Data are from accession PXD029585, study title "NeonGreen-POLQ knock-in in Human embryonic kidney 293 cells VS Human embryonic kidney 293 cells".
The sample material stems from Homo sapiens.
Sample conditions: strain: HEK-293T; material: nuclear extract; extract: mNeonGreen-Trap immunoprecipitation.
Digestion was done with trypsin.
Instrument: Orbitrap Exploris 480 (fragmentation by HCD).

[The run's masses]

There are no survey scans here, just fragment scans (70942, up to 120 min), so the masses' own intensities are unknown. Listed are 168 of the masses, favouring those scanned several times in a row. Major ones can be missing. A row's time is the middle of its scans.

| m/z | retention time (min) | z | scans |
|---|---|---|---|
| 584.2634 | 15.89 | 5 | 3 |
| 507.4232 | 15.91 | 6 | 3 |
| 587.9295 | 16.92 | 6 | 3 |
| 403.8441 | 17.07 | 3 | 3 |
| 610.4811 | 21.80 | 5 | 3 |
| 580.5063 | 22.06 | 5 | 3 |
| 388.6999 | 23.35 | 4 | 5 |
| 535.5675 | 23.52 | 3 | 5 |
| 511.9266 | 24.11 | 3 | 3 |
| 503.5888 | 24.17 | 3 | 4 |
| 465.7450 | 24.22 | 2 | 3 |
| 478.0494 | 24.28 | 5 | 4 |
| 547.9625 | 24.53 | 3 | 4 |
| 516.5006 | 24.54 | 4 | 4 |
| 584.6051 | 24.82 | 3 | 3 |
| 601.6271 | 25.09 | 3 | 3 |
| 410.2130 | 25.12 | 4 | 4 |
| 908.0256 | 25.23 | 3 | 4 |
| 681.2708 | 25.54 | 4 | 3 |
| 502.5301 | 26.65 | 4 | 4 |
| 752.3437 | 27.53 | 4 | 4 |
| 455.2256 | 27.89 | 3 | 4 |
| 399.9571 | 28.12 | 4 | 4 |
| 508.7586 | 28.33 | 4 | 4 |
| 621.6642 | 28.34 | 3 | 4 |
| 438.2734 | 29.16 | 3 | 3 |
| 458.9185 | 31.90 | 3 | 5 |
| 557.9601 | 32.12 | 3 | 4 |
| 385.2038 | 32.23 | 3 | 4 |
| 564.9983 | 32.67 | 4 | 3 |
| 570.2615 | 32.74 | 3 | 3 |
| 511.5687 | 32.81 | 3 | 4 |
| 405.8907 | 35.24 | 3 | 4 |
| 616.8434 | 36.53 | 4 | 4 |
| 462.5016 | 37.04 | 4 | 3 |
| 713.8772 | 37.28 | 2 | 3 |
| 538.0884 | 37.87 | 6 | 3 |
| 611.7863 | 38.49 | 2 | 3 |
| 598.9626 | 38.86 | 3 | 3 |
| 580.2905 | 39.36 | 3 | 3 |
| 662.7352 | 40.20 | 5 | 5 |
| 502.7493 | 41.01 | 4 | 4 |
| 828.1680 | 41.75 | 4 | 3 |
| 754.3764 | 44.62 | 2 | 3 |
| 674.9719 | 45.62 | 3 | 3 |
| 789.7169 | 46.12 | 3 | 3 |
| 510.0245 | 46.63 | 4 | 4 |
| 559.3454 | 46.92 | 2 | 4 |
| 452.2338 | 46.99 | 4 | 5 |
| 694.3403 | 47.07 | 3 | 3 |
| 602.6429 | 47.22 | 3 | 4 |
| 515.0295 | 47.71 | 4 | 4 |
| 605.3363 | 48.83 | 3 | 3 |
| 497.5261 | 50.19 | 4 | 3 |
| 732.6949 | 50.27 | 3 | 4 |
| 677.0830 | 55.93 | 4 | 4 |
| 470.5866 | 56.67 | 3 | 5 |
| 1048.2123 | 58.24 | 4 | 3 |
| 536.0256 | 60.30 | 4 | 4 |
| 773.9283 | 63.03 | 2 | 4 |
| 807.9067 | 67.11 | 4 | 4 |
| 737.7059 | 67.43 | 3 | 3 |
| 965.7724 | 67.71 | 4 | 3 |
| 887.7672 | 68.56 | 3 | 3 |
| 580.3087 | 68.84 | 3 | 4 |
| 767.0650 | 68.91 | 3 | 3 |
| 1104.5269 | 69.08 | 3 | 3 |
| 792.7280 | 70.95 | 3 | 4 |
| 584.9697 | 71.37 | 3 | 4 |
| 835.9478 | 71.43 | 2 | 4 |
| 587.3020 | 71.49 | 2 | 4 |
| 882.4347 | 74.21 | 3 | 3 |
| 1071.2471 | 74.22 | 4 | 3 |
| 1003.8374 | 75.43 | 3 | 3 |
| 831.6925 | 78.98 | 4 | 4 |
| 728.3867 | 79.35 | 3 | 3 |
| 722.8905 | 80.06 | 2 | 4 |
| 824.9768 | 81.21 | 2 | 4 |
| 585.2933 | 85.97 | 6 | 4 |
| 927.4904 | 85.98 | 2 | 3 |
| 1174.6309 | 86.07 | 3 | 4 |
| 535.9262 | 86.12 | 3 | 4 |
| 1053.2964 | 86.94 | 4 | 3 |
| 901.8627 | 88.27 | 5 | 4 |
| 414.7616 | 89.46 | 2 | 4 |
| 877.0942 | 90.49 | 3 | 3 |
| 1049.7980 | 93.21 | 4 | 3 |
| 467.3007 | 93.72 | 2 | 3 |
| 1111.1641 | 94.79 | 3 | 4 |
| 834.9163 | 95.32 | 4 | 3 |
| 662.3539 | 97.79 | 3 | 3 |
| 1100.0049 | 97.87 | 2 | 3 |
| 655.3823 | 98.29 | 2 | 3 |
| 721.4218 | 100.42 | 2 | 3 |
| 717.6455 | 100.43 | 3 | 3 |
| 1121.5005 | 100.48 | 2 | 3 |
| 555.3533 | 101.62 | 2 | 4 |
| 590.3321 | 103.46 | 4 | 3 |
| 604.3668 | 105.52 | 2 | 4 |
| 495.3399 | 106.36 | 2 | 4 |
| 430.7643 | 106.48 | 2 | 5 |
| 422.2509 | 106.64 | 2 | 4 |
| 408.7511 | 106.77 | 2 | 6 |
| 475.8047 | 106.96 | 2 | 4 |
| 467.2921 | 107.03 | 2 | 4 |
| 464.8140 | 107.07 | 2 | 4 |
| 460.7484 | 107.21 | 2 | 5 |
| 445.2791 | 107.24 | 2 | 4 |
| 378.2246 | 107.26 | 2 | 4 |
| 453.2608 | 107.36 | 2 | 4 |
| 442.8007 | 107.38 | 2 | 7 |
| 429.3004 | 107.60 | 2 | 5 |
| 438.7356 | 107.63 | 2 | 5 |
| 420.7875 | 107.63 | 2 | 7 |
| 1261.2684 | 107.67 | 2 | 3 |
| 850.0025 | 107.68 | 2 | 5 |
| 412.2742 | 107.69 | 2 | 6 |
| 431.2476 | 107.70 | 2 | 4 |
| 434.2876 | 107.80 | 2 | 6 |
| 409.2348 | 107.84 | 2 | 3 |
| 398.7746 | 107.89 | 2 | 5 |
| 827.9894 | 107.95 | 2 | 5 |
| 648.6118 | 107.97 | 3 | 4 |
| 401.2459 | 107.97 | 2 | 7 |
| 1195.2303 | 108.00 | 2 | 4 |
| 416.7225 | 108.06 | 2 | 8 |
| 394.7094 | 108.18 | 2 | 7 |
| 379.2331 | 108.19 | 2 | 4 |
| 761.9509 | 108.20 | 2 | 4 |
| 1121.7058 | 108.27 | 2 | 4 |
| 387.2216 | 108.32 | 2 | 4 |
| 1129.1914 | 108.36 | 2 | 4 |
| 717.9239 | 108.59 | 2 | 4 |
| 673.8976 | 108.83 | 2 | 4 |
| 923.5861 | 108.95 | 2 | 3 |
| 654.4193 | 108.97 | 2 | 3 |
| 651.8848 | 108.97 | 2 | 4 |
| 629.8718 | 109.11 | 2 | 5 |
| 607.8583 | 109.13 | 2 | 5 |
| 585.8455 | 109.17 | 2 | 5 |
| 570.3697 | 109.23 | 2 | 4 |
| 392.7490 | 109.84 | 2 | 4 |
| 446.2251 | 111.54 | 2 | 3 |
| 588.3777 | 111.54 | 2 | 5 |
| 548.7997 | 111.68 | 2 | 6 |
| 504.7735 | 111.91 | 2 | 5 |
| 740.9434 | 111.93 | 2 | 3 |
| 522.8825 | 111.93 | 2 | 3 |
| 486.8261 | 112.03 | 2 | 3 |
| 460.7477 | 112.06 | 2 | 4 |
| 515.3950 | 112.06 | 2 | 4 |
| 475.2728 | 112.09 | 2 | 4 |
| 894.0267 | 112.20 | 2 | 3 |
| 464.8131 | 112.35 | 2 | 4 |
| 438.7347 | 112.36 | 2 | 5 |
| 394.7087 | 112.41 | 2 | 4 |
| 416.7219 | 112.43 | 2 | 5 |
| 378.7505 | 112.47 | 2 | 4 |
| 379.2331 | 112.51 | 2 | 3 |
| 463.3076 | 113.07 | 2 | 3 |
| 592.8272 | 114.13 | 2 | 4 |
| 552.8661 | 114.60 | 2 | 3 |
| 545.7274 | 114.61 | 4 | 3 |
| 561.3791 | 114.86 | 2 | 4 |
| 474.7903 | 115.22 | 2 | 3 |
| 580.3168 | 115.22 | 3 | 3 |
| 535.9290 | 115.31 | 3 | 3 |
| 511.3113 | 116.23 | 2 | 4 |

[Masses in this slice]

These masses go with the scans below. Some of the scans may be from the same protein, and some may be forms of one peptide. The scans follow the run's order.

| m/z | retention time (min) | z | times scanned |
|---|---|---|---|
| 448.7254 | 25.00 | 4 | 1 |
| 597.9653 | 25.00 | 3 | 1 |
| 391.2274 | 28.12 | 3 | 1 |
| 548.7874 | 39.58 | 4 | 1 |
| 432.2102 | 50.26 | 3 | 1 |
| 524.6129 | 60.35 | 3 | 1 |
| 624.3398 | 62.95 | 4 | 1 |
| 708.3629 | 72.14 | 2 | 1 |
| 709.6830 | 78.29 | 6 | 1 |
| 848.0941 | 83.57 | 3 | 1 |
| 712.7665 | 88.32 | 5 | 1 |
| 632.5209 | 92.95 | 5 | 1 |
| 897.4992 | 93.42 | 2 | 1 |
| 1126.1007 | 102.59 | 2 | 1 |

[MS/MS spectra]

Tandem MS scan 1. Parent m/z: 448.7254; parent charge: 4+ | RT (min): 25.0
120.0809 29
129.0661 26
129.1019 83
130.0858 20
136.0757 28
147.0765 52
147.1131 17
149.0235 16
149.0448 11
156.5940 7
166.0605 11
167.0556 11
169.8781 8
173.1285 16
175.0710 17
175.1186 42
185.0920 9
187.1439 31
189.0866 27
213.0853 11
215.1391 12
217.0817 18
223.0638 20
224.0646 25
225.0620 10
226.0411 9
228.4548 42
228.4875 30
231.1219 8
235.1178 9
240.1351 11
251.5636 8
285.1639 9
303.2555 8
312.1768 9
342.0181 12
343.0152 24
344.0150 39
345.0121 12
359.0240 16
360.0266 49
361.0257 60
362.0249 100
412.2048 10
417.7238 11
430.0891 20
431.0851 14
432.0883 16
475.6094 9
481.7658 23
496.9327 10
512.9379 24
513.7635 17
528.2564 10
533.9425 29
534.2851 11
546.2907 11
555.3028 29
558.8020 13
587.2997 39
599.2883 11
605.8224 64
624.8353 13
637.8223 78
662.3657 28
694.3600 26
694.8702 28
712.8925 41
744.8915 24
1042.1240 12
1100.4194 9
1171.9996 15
Peptide: SSETLTFKRPEGM[Oxidation]HR (confidence 99%)
Source protein: DNA methyltransferase 1-associated protein 1 (DMAP1, Q9NPF5)
Peak annotations: 637.8223 y10²⁺; 605.8224 y10-CH4SO²⁺; 147.0765 a2; 175.1186 y1; 712.8925 y12-CH4SO²⁺; 587.2997 y9²⁺; 120.0809 imm(F); 555.3028 y9-CH4SO²⁺; 662.3657 y11-CH4SO²⁺; 694.3600 y11²⁺; 744.8915 y12²⁺; 481.7658 y8-CH4SO²⁺; 175.0710 b2; 513.7635 y8²⁺; 496.9327 y12³⁺; 312.1768 y2; 156.5940 y2²⁺

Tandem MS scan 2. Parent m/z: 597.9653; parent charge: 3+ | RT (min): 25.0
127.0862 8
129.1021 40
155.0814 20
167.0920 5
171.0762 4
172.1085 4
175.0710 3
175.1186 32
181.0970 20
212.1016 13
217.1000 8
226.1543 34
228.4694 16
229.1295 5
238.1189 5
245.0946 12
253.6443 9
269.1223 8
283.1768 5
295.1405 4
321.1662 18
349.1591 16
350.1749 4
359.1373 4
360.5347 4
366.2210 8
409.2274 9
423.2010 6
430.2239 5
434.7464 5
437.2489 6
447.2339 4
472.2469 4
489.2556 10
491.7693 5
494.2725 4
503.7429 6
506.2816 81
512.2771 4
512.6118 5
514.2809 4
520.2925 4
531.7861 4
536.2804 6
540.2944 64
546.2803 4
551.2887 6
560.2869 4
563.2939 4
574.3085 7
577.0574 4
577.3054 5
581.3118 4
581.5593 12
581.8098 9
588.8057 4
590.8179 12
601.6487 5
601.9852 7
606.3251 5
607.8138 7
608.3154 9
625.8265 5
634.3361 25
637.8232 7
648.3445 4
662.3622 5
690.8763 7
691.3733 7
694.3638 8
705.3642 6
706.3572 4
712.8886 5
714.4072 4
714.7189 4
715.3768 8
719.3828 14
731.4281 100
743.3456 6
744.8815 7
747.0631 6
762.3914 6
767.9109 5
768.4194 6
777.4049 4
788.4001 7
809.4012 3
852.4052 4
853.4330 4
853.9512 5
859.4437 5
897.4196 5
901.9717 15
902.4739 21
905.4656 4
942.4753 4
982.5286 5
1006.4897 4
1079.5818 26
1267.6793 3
The same neutral mass as scan 1, at another charge and at about the same time. Recurring here: that scan's b2, y1, y10²⁺ and y11²⁺.
Peptide: SSETLTFKRPEGM[Oxidation]HR (confidence 90%)
Source protein: DNA methyltransferase 1-associated protein 1 (DMAP1, Q9NPF5)
Peak annotations: 175.1186 y1; 694.3638 y11²⁺; 574.3085 b10²⁺; 637.8232 y10²⁺; 662.3622 y11-CH4SO²⁺; 175.0710 b2
Probable co-eluting peptide: M[Oxidation]PGGPKPGGGPGLSTPGGHPKPPHR (4+, m/z 597.31): 245.0946 b2; 359.1373 b4; 409.2274 y3; 506.2816 y4; 731.4281 y6; 852.4052 b10; 982.5286 y9; 1079.5818 y10

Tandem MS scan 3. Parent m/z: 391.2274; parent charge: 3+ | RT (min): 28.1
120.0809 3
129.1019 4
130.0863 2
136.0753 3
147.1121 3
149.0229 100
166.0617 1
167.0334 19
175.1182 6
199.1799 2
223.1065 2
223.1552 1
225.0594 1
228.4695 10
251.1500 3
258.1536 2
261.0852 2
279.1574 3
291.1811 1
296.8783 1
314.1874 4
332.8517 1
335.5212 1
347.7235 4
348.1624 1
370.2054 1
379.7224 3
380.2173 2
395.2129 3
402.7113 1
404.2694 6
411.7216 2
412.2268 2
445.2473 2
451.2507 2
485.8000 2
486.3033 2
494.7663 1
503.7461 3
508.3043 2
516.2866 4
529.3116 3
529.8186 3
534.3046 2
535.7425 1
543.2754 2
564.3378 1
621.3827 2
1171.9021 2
Peptide: NSYLILHRR (confidence 90%)
Source protein: Zinc finger protein with KRAB and SCAN domains 1 (ZKSCAN1, P17029)
Peak annotations: 404.2694 y6²⁺; 175.1182 y1; 347.7235 y5²⁺; 314.1874 y2-NH3; 136.0753 imm(Y); 529.3116 y8²⁺; 451.2507 y3-NH3; 412.2268 b7-H2O²⁺; 485.8000 y7²⁺; 291.1811 y4²⁺; 564.3378 y4-NH3

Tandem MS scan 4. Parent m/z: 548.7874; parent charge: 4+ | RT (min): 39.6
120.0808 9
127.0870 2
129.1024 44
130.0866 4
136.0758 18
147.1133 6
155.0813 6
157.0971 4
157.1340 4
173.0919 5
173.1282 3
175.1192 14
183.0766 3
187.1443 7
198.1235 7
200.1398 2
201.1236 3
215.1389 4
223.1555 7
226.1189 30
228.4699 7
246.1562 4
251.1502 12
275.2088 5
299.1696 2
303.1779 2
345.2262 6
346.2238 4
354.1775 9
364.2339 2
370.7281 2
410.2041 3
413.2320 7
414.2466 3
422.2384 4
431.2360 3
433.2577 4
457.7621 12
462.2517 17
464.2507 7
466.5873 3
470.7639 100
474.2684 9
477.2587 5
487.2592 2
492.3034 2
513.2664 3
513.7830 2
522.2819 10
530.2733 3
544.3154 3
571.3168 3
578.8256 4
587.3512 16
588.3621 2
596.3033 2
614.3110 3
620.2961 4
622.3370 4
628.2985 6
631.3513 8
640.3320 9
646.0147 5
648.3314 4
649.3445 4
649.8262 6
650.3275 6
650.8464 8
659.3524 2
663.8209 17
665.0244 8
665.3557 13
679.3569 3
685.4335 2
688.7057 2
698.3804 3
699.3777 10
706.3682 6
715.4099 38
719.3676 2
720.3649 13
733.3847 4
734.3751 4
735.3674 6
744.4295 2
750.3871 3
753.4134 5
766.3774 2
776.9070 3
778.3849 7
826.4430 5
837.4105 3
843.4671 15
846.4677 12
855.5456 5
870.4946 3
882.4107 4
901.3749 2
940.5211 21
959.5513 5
Peptide: RPEGMHREVYALLYSDKK (confidence 90%)
Source protein: DNA methyltransferase 1-associated protein 1 (DMAP1, Q9NPF5)
Peak annotations: 129.1024 y1-H2O; 136.0758 imm(Y); 663.8209 b11²⁺; 720.3649 b12²⁺; 640.3320 y5; 628.2985 b10²⁺; 147.1133 y1; 275.2088 y2; 477.2587 y4; 753.4134 y6; 130.0866 y1-NH3; 776.9070 b13²⁺; 679.3569 y17³⁺
Probable co-eluting peptide: GVPQQIEVAR (2+, m/z 548.81): 157.0971 b2; 175.1192 y1; 246.1562 y2; 345.2262 y3; 474.2684 y4; 587.3512 y5; 715.4099 y6; 843.4671 y7; 940.5211 y8

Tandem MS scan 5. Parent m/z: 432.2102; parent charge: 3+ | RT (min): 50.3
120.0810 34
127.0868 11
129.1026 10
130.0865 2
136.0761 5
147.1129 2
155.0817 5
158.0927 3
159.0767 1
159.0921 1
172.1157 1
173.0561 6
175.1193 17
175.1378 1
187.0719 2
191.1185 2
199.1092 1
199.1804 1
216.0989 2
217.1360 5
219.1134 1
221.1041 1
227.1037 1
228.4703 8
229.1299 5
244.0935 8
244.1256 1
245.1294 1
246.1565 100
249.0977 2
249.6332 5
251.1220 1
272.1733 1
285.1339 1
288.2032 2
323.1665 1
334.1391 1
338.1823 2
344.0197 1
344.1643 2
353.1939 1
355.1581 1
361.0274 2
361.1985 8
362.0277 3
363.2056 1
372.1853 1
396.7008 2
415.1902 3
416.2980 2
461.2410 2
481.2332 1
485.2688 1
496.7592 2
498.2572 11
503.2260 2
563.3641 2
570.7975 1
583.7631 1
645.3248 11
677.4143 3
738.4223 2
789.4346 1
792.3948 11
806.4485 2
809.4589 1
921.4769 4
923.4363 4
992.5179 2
Peptide: KDGAMFFHWR (confidence 99%)
Source protein: DNA methyltransferase 1-associated protein 1 (DMAP1, Q9NPF5)
Peak annotations: 120.0810 imm(F); 175.1193 y1; 792.3948 y5; 645.3248 y4; 498.2572 y3; 361.1985 y2; 244.0935 int(DGA); 249.6332 y3²⁺; 923.4363 y6; 158.0927 y1-NH3; 396.7008 y5²⁺; 503.2260 b5; 481.2332 y3-NH3; 227.1037 b2-NH3; 323.1665 y4²⁺; 355.1581 b4-NH3; 372.1853 b4; 159.0921 imm(W); 583.7631 y9²⁺

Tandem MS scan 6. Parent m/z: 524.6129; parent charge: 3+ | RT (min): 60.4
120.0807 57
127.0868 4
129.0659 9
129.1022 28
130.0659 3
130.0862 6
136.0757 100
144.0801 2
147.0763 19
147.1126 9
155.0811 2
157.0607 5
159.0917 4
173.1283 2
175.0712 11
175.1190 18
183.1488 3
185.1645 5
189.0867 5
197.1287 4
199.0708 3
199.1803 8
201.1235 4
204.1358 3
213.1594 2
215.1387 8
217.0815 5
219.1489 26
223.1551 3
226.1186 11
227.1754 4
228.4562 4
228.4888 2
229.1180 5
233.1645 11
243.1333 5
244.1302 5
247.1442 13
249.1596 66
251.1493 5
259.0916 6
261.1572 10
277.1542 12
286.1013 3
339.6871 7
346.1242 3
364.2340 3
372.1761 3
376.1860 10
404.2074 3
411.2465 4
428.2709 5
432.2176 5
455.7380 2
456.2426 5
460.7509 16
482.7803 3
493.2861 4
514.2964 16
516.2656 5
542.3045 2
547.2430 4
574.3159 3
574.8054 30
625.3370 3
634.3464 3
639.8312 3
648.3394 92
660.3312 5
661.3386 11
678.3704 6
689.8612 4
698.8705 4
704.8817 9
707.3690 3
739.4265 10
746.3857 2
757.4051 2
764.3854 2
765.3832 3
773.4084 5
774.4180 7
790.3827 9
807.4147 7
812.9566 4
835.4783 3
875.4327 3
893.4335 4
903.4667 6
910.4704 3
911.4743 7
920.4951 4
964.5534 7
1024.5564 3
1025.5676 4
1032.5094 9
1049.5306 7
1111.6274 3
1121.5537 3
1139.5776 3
Peptide: YIFVEIESYPRR (confidence 99%)
Source protein: Mitochondrial import inner membrane translocase subunit Tim21 (TIMM21, Q9BVV7)
Peak annotations: 136.0757 imm(Y); 648.3394 y10²⁺; 249.1596 a2; 120.0807 imm(F); 574.8054 y9²⁺; 219.1489 int(FV-CO); 175.1190 y1; 460.7509 y7²⁺; 247.1442 int(FV); 277.1542 b2; 233.1645 int(IF-CO); 661.3386 y5-NH3; 261.1572 int(IF); 376.1860 int(FVE); 790.3827 y6-NH3; 704.8817 y11²⁺; 1032.5094 y8-NH3; 215.1387 int(EI-CO); 339.6871 y5²⁺; 1049.5306 y8; 807.4147 y6; 678.3704 y5; 903.4667 y7-NH3; 229.1180 int(VE); 243.1333 int(EI); 516.2656 y8-H2O²⁺; 428.2709 y3; 189.0867 int(ES-CO); 217.0815 int(ES); 201.1235 int(VE-CO); 920.4951 y7; 411.2465 y3-NH3; 639.8312 y10-NH3²⁺; 404.2074 y6²⁺; 372.1761 int(EIE); 199.0708 int(ES-H2O)

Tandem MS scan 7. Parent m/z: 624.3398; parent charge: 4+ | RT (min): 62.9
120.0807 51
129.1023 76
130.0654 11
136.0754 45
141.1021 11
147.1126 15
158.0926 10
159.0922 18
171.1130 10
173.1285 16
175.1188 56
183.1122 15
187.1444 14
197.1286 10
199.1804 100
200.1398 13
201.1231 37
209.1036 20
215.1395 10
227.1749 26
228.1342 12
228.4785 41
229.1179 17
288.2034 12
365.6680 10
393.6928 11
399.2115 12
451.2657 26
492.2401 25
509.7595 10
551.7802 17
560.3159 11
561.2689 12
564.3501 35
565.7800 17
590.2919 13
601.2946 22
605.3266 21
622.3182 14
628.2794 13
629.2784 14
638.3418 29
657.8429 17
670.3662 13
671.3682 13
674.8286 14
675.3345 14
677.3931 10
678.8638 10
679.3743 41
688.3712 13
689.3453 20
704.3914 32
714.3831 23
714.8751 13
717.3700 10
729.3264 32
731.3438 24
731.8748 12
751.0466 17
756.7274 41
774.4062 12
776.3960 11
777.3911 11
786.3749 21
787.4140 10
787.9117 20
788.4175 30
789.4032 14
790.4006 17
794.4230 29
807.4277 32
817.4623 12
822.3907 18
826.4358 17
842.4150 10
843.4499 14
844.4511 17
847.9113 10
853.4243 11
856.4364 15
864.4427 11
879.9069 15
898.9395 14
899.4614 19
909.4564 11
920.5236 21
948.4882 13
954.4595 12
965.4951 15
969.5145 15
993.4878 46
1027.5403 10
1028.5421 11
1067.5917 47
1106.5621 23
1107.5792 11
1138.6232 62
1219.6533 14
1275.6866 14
Peptide: LLESRPFPAAHHAFLQDLYLR (confidence 99%)
Source protein: Homeobox protein SIX5 (SIX5, Q8N196)
Peak annotations: 199.1804 a2; 1138.6232 y9; 175.1188 y1; 120.0807 imm(F); 1067.5917 y8; 136.0754 imm(Y); 756.7274 y19³⁺; 679.3743 y5; 564.3501 y4; 807.4277 y6; 788.4175 b14²⁺ M+1; 638.3418 y10²⁺; 794.4230 y20³⁺; 451.2657 y3; 227.1749 b2; 714.3831 b13²⁺; 920.5236 y7; 787.9117 b14²⁺; 826.4358 y14²⁺; 790.4006 y6-NH3; 844.4511 b15²⁺; 1275.6866 y10; 1219.6533 b11; 948.4882 y16²⁺; 288.2034 y2; 678.8638 b12²⁺; 158.0926 y1-NH3
Probable co-eluting peptide: KVVDDLLDQITGGDHSR (3+, m/z 623.32): 399.2115 y3; 628.2794 y6; 729.3264 y7; 842.4150 y8

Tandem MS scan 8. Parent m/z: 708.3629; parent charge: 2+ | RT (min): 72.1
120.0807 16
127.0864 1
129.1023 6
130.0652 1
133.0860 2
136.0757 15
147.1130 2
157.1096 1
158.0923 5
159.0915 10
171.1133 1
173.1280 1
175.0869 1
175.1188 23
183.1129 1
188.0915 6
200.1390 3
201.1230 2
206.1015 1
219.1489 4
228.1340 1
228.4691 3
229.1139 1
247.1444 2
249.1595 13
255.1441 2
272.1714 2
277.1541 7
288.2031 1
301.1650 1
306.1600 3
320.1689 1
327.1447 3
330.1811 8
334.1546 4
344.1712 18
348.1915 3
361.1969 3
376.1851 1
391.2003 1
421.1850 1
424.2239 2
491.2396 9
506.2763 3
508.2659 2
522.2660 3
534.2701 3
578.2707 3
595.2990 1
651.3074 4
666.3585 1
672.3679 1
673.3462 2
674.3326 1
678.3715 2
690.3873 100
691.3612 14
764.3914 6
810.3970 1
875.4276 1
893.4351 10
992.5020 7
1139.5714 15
Compared with scan 6, the neutral mass is about 156.11 Da lighter. The peaks in common include that scan's b2 and y1. Shifted by that mass: that scan's y3 to 272.1714 (y2 here), y5 to 522.2660 (y4 here), y6 to 651.3074 (y5 here), y7 to 764.3914 (y6 here), y8 to 893.4351 (y7 here).
Peptide: YIFVEIESYPR (confidence 99%)
Source protein: Mitochondrial import inner membrane translocase subunit Tim21 (TIMM21, Q9BVV7)
Peak annotations: 175.1188 y1; 120.0807 imm(F); 136.0757 imm(Y); 1139.5714 y9; 249.1595 a2; 893.4351 y7; 992.5020 y8; 277.1541 b2; 764.3914 y6; 158.0923 y1-NH3; 651.3074 y5; 522.2660 y4; 424.2239 b3; 272.1714 y2; 255.1441 y2-NH3; 875.4276 y7-H2O; 376.1851 int(FVE); 157.1096 y1-H2O

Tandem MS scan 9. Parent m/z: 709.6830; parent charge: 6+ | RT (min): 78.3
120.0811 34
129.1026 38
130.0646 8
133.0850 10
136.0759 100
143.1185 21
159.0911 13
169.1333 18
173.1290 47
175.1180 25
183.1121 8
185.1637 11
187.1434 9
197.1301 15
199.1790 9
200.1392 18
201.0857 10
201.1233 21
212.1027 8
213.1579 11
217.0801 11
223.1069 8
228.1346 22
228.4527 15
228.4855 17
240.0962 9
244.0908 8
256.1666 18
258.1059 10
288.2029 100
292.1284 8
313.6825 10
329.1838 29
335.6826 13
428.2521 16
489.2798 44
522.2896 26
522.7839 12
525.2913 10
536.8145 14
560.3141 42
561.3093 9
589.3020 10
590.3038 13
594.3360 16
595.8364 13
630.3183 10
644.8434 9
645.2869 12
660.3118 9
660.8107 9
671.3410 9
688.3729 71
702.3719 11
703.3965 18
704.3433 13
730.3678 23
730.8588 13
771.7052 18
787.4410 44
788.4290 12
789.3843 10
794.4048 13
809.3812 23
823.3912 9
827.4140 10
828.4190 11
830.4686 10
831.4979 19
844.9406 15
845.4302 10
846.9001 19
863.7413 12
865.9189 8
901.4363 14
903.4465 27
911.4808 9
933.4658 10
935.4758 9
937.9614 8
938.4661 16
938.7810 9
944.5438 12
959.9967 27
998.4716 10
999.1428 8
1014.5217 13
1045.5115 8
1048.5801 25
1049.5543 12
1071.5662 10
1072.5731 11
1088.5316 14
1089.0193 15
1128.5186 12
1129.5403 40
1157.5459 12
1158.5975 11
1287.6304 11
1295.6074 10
Peptide: TVQVPVYSEQEYQLYLHDDAWTKAETDHLFDLSRR (confidence 99%)
Source protein: DNA methyltransferase 1-associated protein 1 (DMAP1, Q9NPF5)
Peak annotations: 136.0759 imm(Y); 173.1290 a2; 787.4410 b7; 120.0811 imm(F); 329.1838 b3; 522.2896 y8²⁺; 175.1180 y1; 730.3678 y12²⁺; 201.1233 b2; 771.7052 y19³⁺; 428.2521 b4; 938.4661 y15²⁺ M+1; 844.9406 y14²⁺; 1088.5316 y18²⁺; 901.4363 y22³⁺; 159.0911 imm(W); 794.4048 y13²⁺; 863.7413 y21³⁺; 1158.5975 y9; 630.3183 y10²⁺; 998.4716 y24³⁺; 183.1121 b2-H2O; 937.9614 y15²⁺

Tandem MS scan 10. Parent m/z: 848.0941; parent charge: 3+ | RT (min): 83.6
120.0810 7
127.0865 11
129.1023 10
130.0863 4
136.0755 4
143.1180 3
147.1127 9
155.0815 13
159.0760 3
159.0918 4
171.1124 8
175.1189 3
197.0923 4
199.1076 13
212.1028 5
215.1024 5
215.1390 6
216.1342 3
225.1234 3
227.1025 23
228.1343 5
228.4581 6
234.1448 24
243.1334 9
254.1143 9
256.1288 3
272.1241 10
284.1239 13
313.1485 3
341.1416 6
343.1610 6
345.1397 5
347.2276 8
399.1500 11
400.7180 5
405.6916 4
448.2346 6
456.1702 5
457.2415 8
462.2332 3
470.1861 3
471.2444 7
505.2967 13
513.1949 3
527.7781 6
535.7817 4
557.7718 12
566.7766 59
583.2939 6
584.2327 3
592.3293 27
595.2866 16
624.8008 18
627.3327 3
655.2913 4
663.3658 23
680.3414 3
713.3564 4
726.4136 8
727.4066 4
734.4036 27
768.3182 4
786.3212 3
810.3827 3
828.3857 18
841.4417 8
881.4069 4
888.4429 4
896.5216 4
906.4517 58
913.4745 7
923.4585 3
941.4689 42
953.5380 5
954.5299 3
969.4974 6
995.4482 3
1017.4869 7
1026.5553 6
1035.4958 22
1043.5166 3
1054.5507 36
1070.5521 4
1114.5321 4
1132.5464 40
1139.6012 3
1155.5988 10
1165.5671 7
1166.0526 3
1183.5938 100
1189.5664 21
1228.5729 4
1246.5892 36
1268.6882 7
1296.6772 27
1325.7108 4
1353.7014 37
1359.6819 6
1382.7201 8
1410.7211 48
Peptide: [Acetyl]-ATGADVRDILELGGPEGDAASGTISK (confidence 99%)
Source protein: DNA methyltransferase 1-associated protein 1 (DMAP1, Q9NPF5)
Peak annotations: 1183.5938 b11; 566.7766 y12²⁺; 906.4517 y10; 1410.7211 b14; 941.4689 b9; 1132.5464 y12; 1353.7014 b13; 1246.5892 y14; 1054.5507 b10; 734.4036 y8; 592.3293 y6; 1296.6772 b12; 234.1448 y2; 663.3658 y7; 227.1025 int(PE); 1035.4958 y11; 1189.5664 y13; 828.3857 b8; 595.2866 y13²⁺; 284.1239 int(GPE); 199.1076 int(PE-CO); 505.2967 y5; 155.0815 int(GP); 557.7718 y12-H2O²⁺; 127.0865 int(GP-CO); 399.1500 int(PEGD); 272.1241 b3; 129.1023 y1-H2O; 1155.5988 a11; 254.1143 b3-H2O; 243.1334 int(LE); 147.1127 y1; 1382.7201 a14; 171.1124 int(LG); 347.2276 y3; 1017.4869 y11-H2O; 1268.6882 a12; 471.2444 int(DILE); 913.4745 a9; 527.7781 b10²⁺; 1359.6819 y15; 583.2939 b11-H2O²⁺; 343.1610 b4; 215.1390 int(TI); 1026.5553 a10; 215.1024 b2; 212.1028 int(GGP); 345.1397 int(TGAD); 228.1343 int(LGG); 1228.5729 y14-H2O; 1325.7108 a13; 1114.5321 y12-H2O; 197.0923 b2-H2O; 888.4429 y10-H2O; 405.6916 b8-H2O²⁺; 130.0863 y1-NH3; 713.3564 b7; 680.3414 y15²⁺; 225.1234 int(LE-H2O); 923.4585 b9-H2O; 462.2332 b9-H2O²⁺; 216.1342 y2-H2O; 143.1180 int(LG-CO); 470.1861 int(PEGDA); 159.0760 int(TG)

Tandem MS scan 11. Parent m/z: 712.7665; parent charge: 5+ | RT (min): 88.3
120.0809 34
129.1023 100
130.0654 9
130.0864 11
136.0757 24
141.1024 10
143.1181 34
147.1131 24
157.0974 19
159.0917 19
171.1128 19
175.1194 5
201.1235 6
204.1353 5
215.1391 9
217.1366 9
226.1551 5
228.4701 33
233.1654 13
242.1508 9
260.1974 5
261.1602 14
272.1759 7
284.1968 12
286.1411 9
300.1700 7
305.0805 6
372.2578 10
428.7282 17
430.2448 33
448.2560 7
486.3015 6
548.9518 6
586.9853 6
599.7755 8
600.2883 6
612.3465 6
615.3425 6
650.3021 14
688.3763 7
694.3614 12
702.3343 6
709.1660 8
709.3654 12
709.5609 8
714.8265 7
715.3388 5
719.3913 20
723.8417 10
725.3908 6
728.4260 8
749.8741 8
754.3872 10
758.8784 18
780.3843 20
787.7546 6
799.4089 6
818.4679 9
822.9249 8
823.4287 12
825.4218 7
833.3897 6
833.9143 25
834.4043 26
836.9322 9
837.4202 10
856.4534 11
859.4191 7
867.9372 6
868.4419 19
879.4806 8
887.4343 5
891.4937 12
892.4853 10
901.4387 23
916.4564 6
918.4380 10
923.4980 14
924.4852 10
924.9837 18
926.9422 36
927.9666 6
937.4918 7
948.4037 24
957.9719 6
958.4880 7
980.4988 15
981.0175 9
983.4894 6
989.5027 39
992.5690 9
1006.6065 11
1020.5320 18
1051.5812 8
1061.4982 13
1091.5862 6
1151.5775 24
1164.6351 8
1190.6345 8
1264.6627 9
Peptide: MLRTESDDLHTFLLEIKETTESLHGDISSLK selected as M+1 (confidence 99%)
Source protein: Nuclear pore complex protein Nup214 (NUP214, P35658)
Peak annotations: 129.1023 y1-H2O; 120.0809 imm(F); 147.1131 y1; 948.4037 b8; 901.4387 b15²⁺; 780.3843 b13²⁺; 719.3913 y7; 758.8784 y14²⁺; 428.7282 y8²⁺; 650.3021 b11²⁺; 1061.4982 b9; 694.3614 y13²⁺; 709.3654 prec-NH3⁵⁺ M+1; 823.4287 y15²⁺ M+1; 130.0864 y1-NH3; 856.4534 y8; 723.8417 b12²⁺; 286.1411 int(GDI); 217.1366 a2; 836.9322 b14²⁺; 599.7755 b10²⁺; 879.4806 y16²⁺; 709.5609 prec-NH3⁵⁺ M+2; 822.9249 y15²⁺; 749.8741 y14-H2O²⁺; 709.1660 prec-NH3⁵⁺; 714.8265 b12-H2O²⁺; 787.7546 y21³⁺; 548.9518 y15³⁺; 201.1235 b3²⁺; 957.9719 b16²⁺; 833.3897 b7; 260.1974 y2

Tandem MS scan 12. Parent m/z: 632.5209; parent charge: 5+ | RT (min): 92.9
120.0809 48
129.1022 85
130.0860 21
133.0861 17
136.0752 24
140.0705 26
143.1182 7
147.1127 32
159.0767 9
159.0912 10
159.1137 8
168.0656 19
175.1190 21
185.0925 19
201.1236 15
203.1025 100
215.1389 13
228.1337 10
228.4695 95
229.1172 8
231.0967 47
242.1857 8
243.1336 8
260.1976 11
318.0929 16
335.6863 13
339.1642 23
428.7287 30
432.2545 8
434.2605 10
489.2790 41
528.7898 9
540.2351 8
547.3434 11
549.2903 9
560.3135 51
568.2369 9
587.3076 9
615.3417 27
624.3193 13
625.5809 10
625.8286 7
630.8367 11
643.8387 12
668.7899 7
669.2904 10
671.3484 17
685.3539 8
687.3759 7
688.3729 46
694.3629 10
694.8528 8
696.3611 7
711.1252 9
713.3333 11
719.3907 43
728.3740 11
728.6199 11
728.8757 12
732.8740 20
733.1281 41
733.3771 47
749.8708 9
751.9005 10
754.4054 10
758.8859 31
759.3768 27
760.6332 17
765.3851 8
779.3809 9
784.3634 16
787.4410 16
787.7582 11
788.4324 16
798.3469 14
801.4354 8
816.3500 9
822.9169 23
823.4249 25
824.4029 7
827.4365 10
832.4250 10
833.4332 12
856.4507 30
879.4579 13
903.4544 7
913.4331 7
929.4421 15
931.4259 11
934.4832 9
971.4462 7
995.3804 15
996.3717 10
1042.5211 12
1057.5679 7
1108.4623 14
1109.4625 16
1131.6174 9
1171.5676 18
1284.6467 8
Peptide: TESDDLHTFLLEIKETTESLHGDISSLK (confidence 99%)
Source protein: Nuclear pore complex protein Nup214 (NUP214, P35658)
Peak annotations: 203.1025 a2; 129.1022 y1-H2O; 120.0809 imm(F); 231.0967 b2; 719.3907 y7; 147.1127 y1; 758.8859 y14²⁺; 428.7287 y8²⁺; 856.4507 y8; 823.4249 y15²⁺ M+1; 822.9169 y15²⁺; 130.0860 y1-NH3; 318.0929 int(SDD); 879.4579 y16²⁺; 643.8387 y12²⁺; 833.4332 y22³⁺; 260.1976 y2; 547.3434 y5; 787.7582 y21³⁺; 694.3629 y13²⁺; 434.2605 y4; 528.7898 y10²⁺; 749.8708 y14-H2O²⁺; 242.1857 y2-H2O; 685.3539 y13-H2O²⁺

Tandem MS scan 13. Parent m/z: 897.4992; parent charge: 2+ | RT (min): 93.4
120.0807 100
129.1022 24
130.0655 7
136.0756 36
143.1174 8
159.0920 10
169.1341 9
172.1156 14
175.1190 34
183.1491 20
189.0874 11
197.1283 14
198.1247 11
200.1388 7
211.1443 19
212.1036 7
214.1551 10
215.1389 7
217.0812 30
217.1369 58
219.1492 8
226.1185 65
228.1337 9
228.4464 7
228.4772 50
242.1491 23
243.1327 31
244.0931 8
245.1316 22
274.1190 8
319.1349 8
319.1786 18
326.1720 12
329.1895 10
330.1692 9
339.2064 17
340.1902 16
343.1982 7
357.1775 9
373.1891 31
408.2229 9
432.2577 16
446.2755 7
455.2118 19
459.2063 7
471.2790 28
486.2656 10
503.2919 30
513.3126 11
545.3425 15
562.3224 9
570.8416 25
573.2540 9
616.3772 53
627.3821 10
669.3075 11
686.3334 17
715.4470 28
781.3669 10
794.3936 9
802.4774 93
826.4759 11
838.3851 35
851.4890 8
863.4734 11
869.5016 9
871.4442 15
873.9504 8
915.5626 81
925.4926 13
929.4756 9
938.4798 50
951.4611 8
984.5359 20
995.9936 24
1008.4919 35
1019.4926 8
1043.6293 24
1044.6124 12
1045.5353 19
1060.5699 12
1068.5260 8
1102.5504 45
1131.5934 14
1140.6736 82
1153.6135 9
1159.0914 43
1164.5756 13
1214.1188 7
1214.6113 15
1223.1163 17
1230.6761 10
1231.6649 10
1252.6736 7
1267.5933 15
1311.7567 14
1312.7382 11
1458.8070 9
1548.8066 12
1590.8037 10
Peptide: VLTQLQSVPVEEPLEL (confidence 60%)
Source protein: Homeobox protein SIX5 (SIX5, Q8N196), if the peptide is right
Peak annotations: 243.1327 y2-H2O; 471.2790 y4; 925.4926 y8; 869.5016 b8; 851.4890 b8-H2O
Probable co-eluting peptide: SELENIKGIFVFGNPQLSVIALGSR (3+, m/z 896.83): 175.1190 y1; 217.0812 b2; 432.2577 y4; 459.2063 b4; 503.2919 y5; 573.2540 b5; 616.3772 y6; 686.3334 b6; 715.4470 y7; 802.4774 y8; 915.5626 y9; 984.5359 b9; 1140.6736 y11; 1230.6761 b11; 1458.8070 y14; 1548.8066 b14

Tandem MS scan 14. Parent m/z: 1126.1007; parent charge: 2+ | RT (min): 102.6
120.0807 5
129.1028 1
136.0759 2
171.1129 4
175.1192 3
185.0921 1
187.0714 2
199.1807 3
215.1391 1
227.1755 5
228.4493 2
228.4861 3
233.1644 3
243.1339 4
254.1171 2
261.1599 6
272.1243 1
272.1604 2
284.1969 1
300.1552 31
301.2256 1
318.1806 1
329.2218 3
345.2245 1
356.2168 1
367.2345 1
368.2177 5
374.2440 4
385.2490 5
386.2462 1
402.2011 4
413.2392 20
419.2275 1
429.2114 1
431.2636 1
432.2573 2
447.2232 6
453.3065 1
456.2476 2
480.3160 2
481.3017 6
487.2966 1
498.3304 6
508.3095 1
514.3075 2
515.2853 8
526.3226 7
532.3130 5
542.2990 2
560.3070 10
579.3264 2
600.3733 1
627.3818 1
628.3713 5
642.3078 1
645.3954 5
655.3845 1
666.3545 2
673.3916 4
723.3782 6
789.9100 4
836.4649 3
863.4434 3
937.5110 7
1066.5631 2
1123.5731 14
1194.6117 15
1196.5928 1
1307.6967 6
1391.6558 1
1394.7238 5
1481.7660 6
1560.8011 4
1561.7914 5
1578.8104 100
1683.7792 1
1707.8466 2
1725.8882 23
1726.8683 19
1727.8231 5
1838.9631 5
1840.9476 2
Peptide: LGELLFPSSLAGETLGSFSGLR (confidence 99%)
Source protein: Nuclear pore complex protein Nup214 (NUP214, P35658)
Peak annotations: 1578.8104 y16; 300.1552 b3; 1725.8882 y17; 413.2392 b4; 1194.6117 y12; 1123.5731 y11; 937.5110 y9; 526.3226 b5; 498.3304 a5; 1481.7660 y15; 723.3782 y7; 261.1599 int(LF); 1307.6967 y13; 1394.7238 y14; 227.1755 int(LL); 1838.9631 y18; 1561.7914 y16-NH3; 645.3954 a6; 120.0807 imm(F); 171.1129 b2; 789.9100 y16²⁺; 1560.8011 y16-H2O; 673.3916 b6; 374.2440 int(LLF); 243.1339 int(EL); 175.1192 y1; 836.4649 y8; 863.4434 y17²⁺; 233.1644 int(LF-CO); 199.1807 int(LL-CO); 432.2573 y4; 666.3545 y6; 187.0714 int(GE); 272.1604 a3; 579.3264 y5; 456.2476 int(PSSLA); 655.3845 b6-H2O; 345.2245 y3; 356.2168 int(ELL); 272.1243 int(PSS); 185.0921 int(PS); 215.1391 int(TL); 508.3095 b5-H2O

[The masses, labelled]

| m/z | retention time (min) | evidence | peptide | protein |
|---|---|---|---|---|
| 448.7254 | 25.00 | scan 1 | SSETLTFKRPEGM[Oxidation]HR | DMAP1 |
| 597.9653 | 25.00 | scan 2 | SSETLTFKRPEGM[Oxidation]HR | DMAP1 |
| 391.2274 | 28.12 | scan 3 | NSYLILHRR | ZKSCAN1 |
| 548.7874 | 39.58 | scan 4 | RPEGMHREVYALLYSDKK | DMAP1 |
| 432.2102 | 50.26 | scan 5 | KDGAMFFHWR | DMAP1 |
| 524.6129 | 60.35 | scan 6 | YIFVEIESYPRR | TIMM21 |
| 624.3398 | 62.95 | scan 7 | LLESRPFPAAHHAFLQDLYLR | SIX5 |
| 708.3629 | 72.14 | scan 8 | YIFVEIESYPR | TIMM21 |
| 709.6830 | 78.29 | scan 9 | TVQVPVYSEQEYQLYLHDDAWTKAETDHLFDLSRR | DMAP1 |
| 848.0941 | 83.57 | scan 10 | [Acetyl]-ATGADVRDILELGGPEGDAASGTISK | DMAP1 |
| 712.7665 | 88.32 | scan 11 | MLRTESDDLHTFLLEIKETTESLHGDISSLK selected as M+1 | NUP214 |
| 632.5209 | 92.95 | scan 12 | TESDDLHTFLLEIKETTESLHGDISSLK | NUP214 |
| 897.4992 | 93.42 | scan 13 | VLTQLQSVPVEEPLEL (uncertain) | SIX5, if the peptide is right |
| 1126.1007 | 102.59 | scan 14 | LGELLFPSSLAGETLGSFSGLR | NUP214 |

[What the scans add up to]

- Scans 1, 2, 4, 5, 9 and 10: 5 peptides of DNA methyltransferase 1-associated protein 1 (DMAP1, Q9NPF5). These scans cover residues 2-27, 41-66, 106-115 and 132-166 of its 467 residues.
- Scans 6 and 8: 2 peptides of Mitochondrial import inner membrane translocase subunit Tim21 (TIMM21, Q9BVV7). These scans cover residues 225-236 of its 248 residues.
- Scans 11, 12 and 14: 3 peptides of Nuclear pore complex protein Nup214 (NUP214, P35658). These scans cover residues 739-769 and 1317-1338 of its 2090 residues.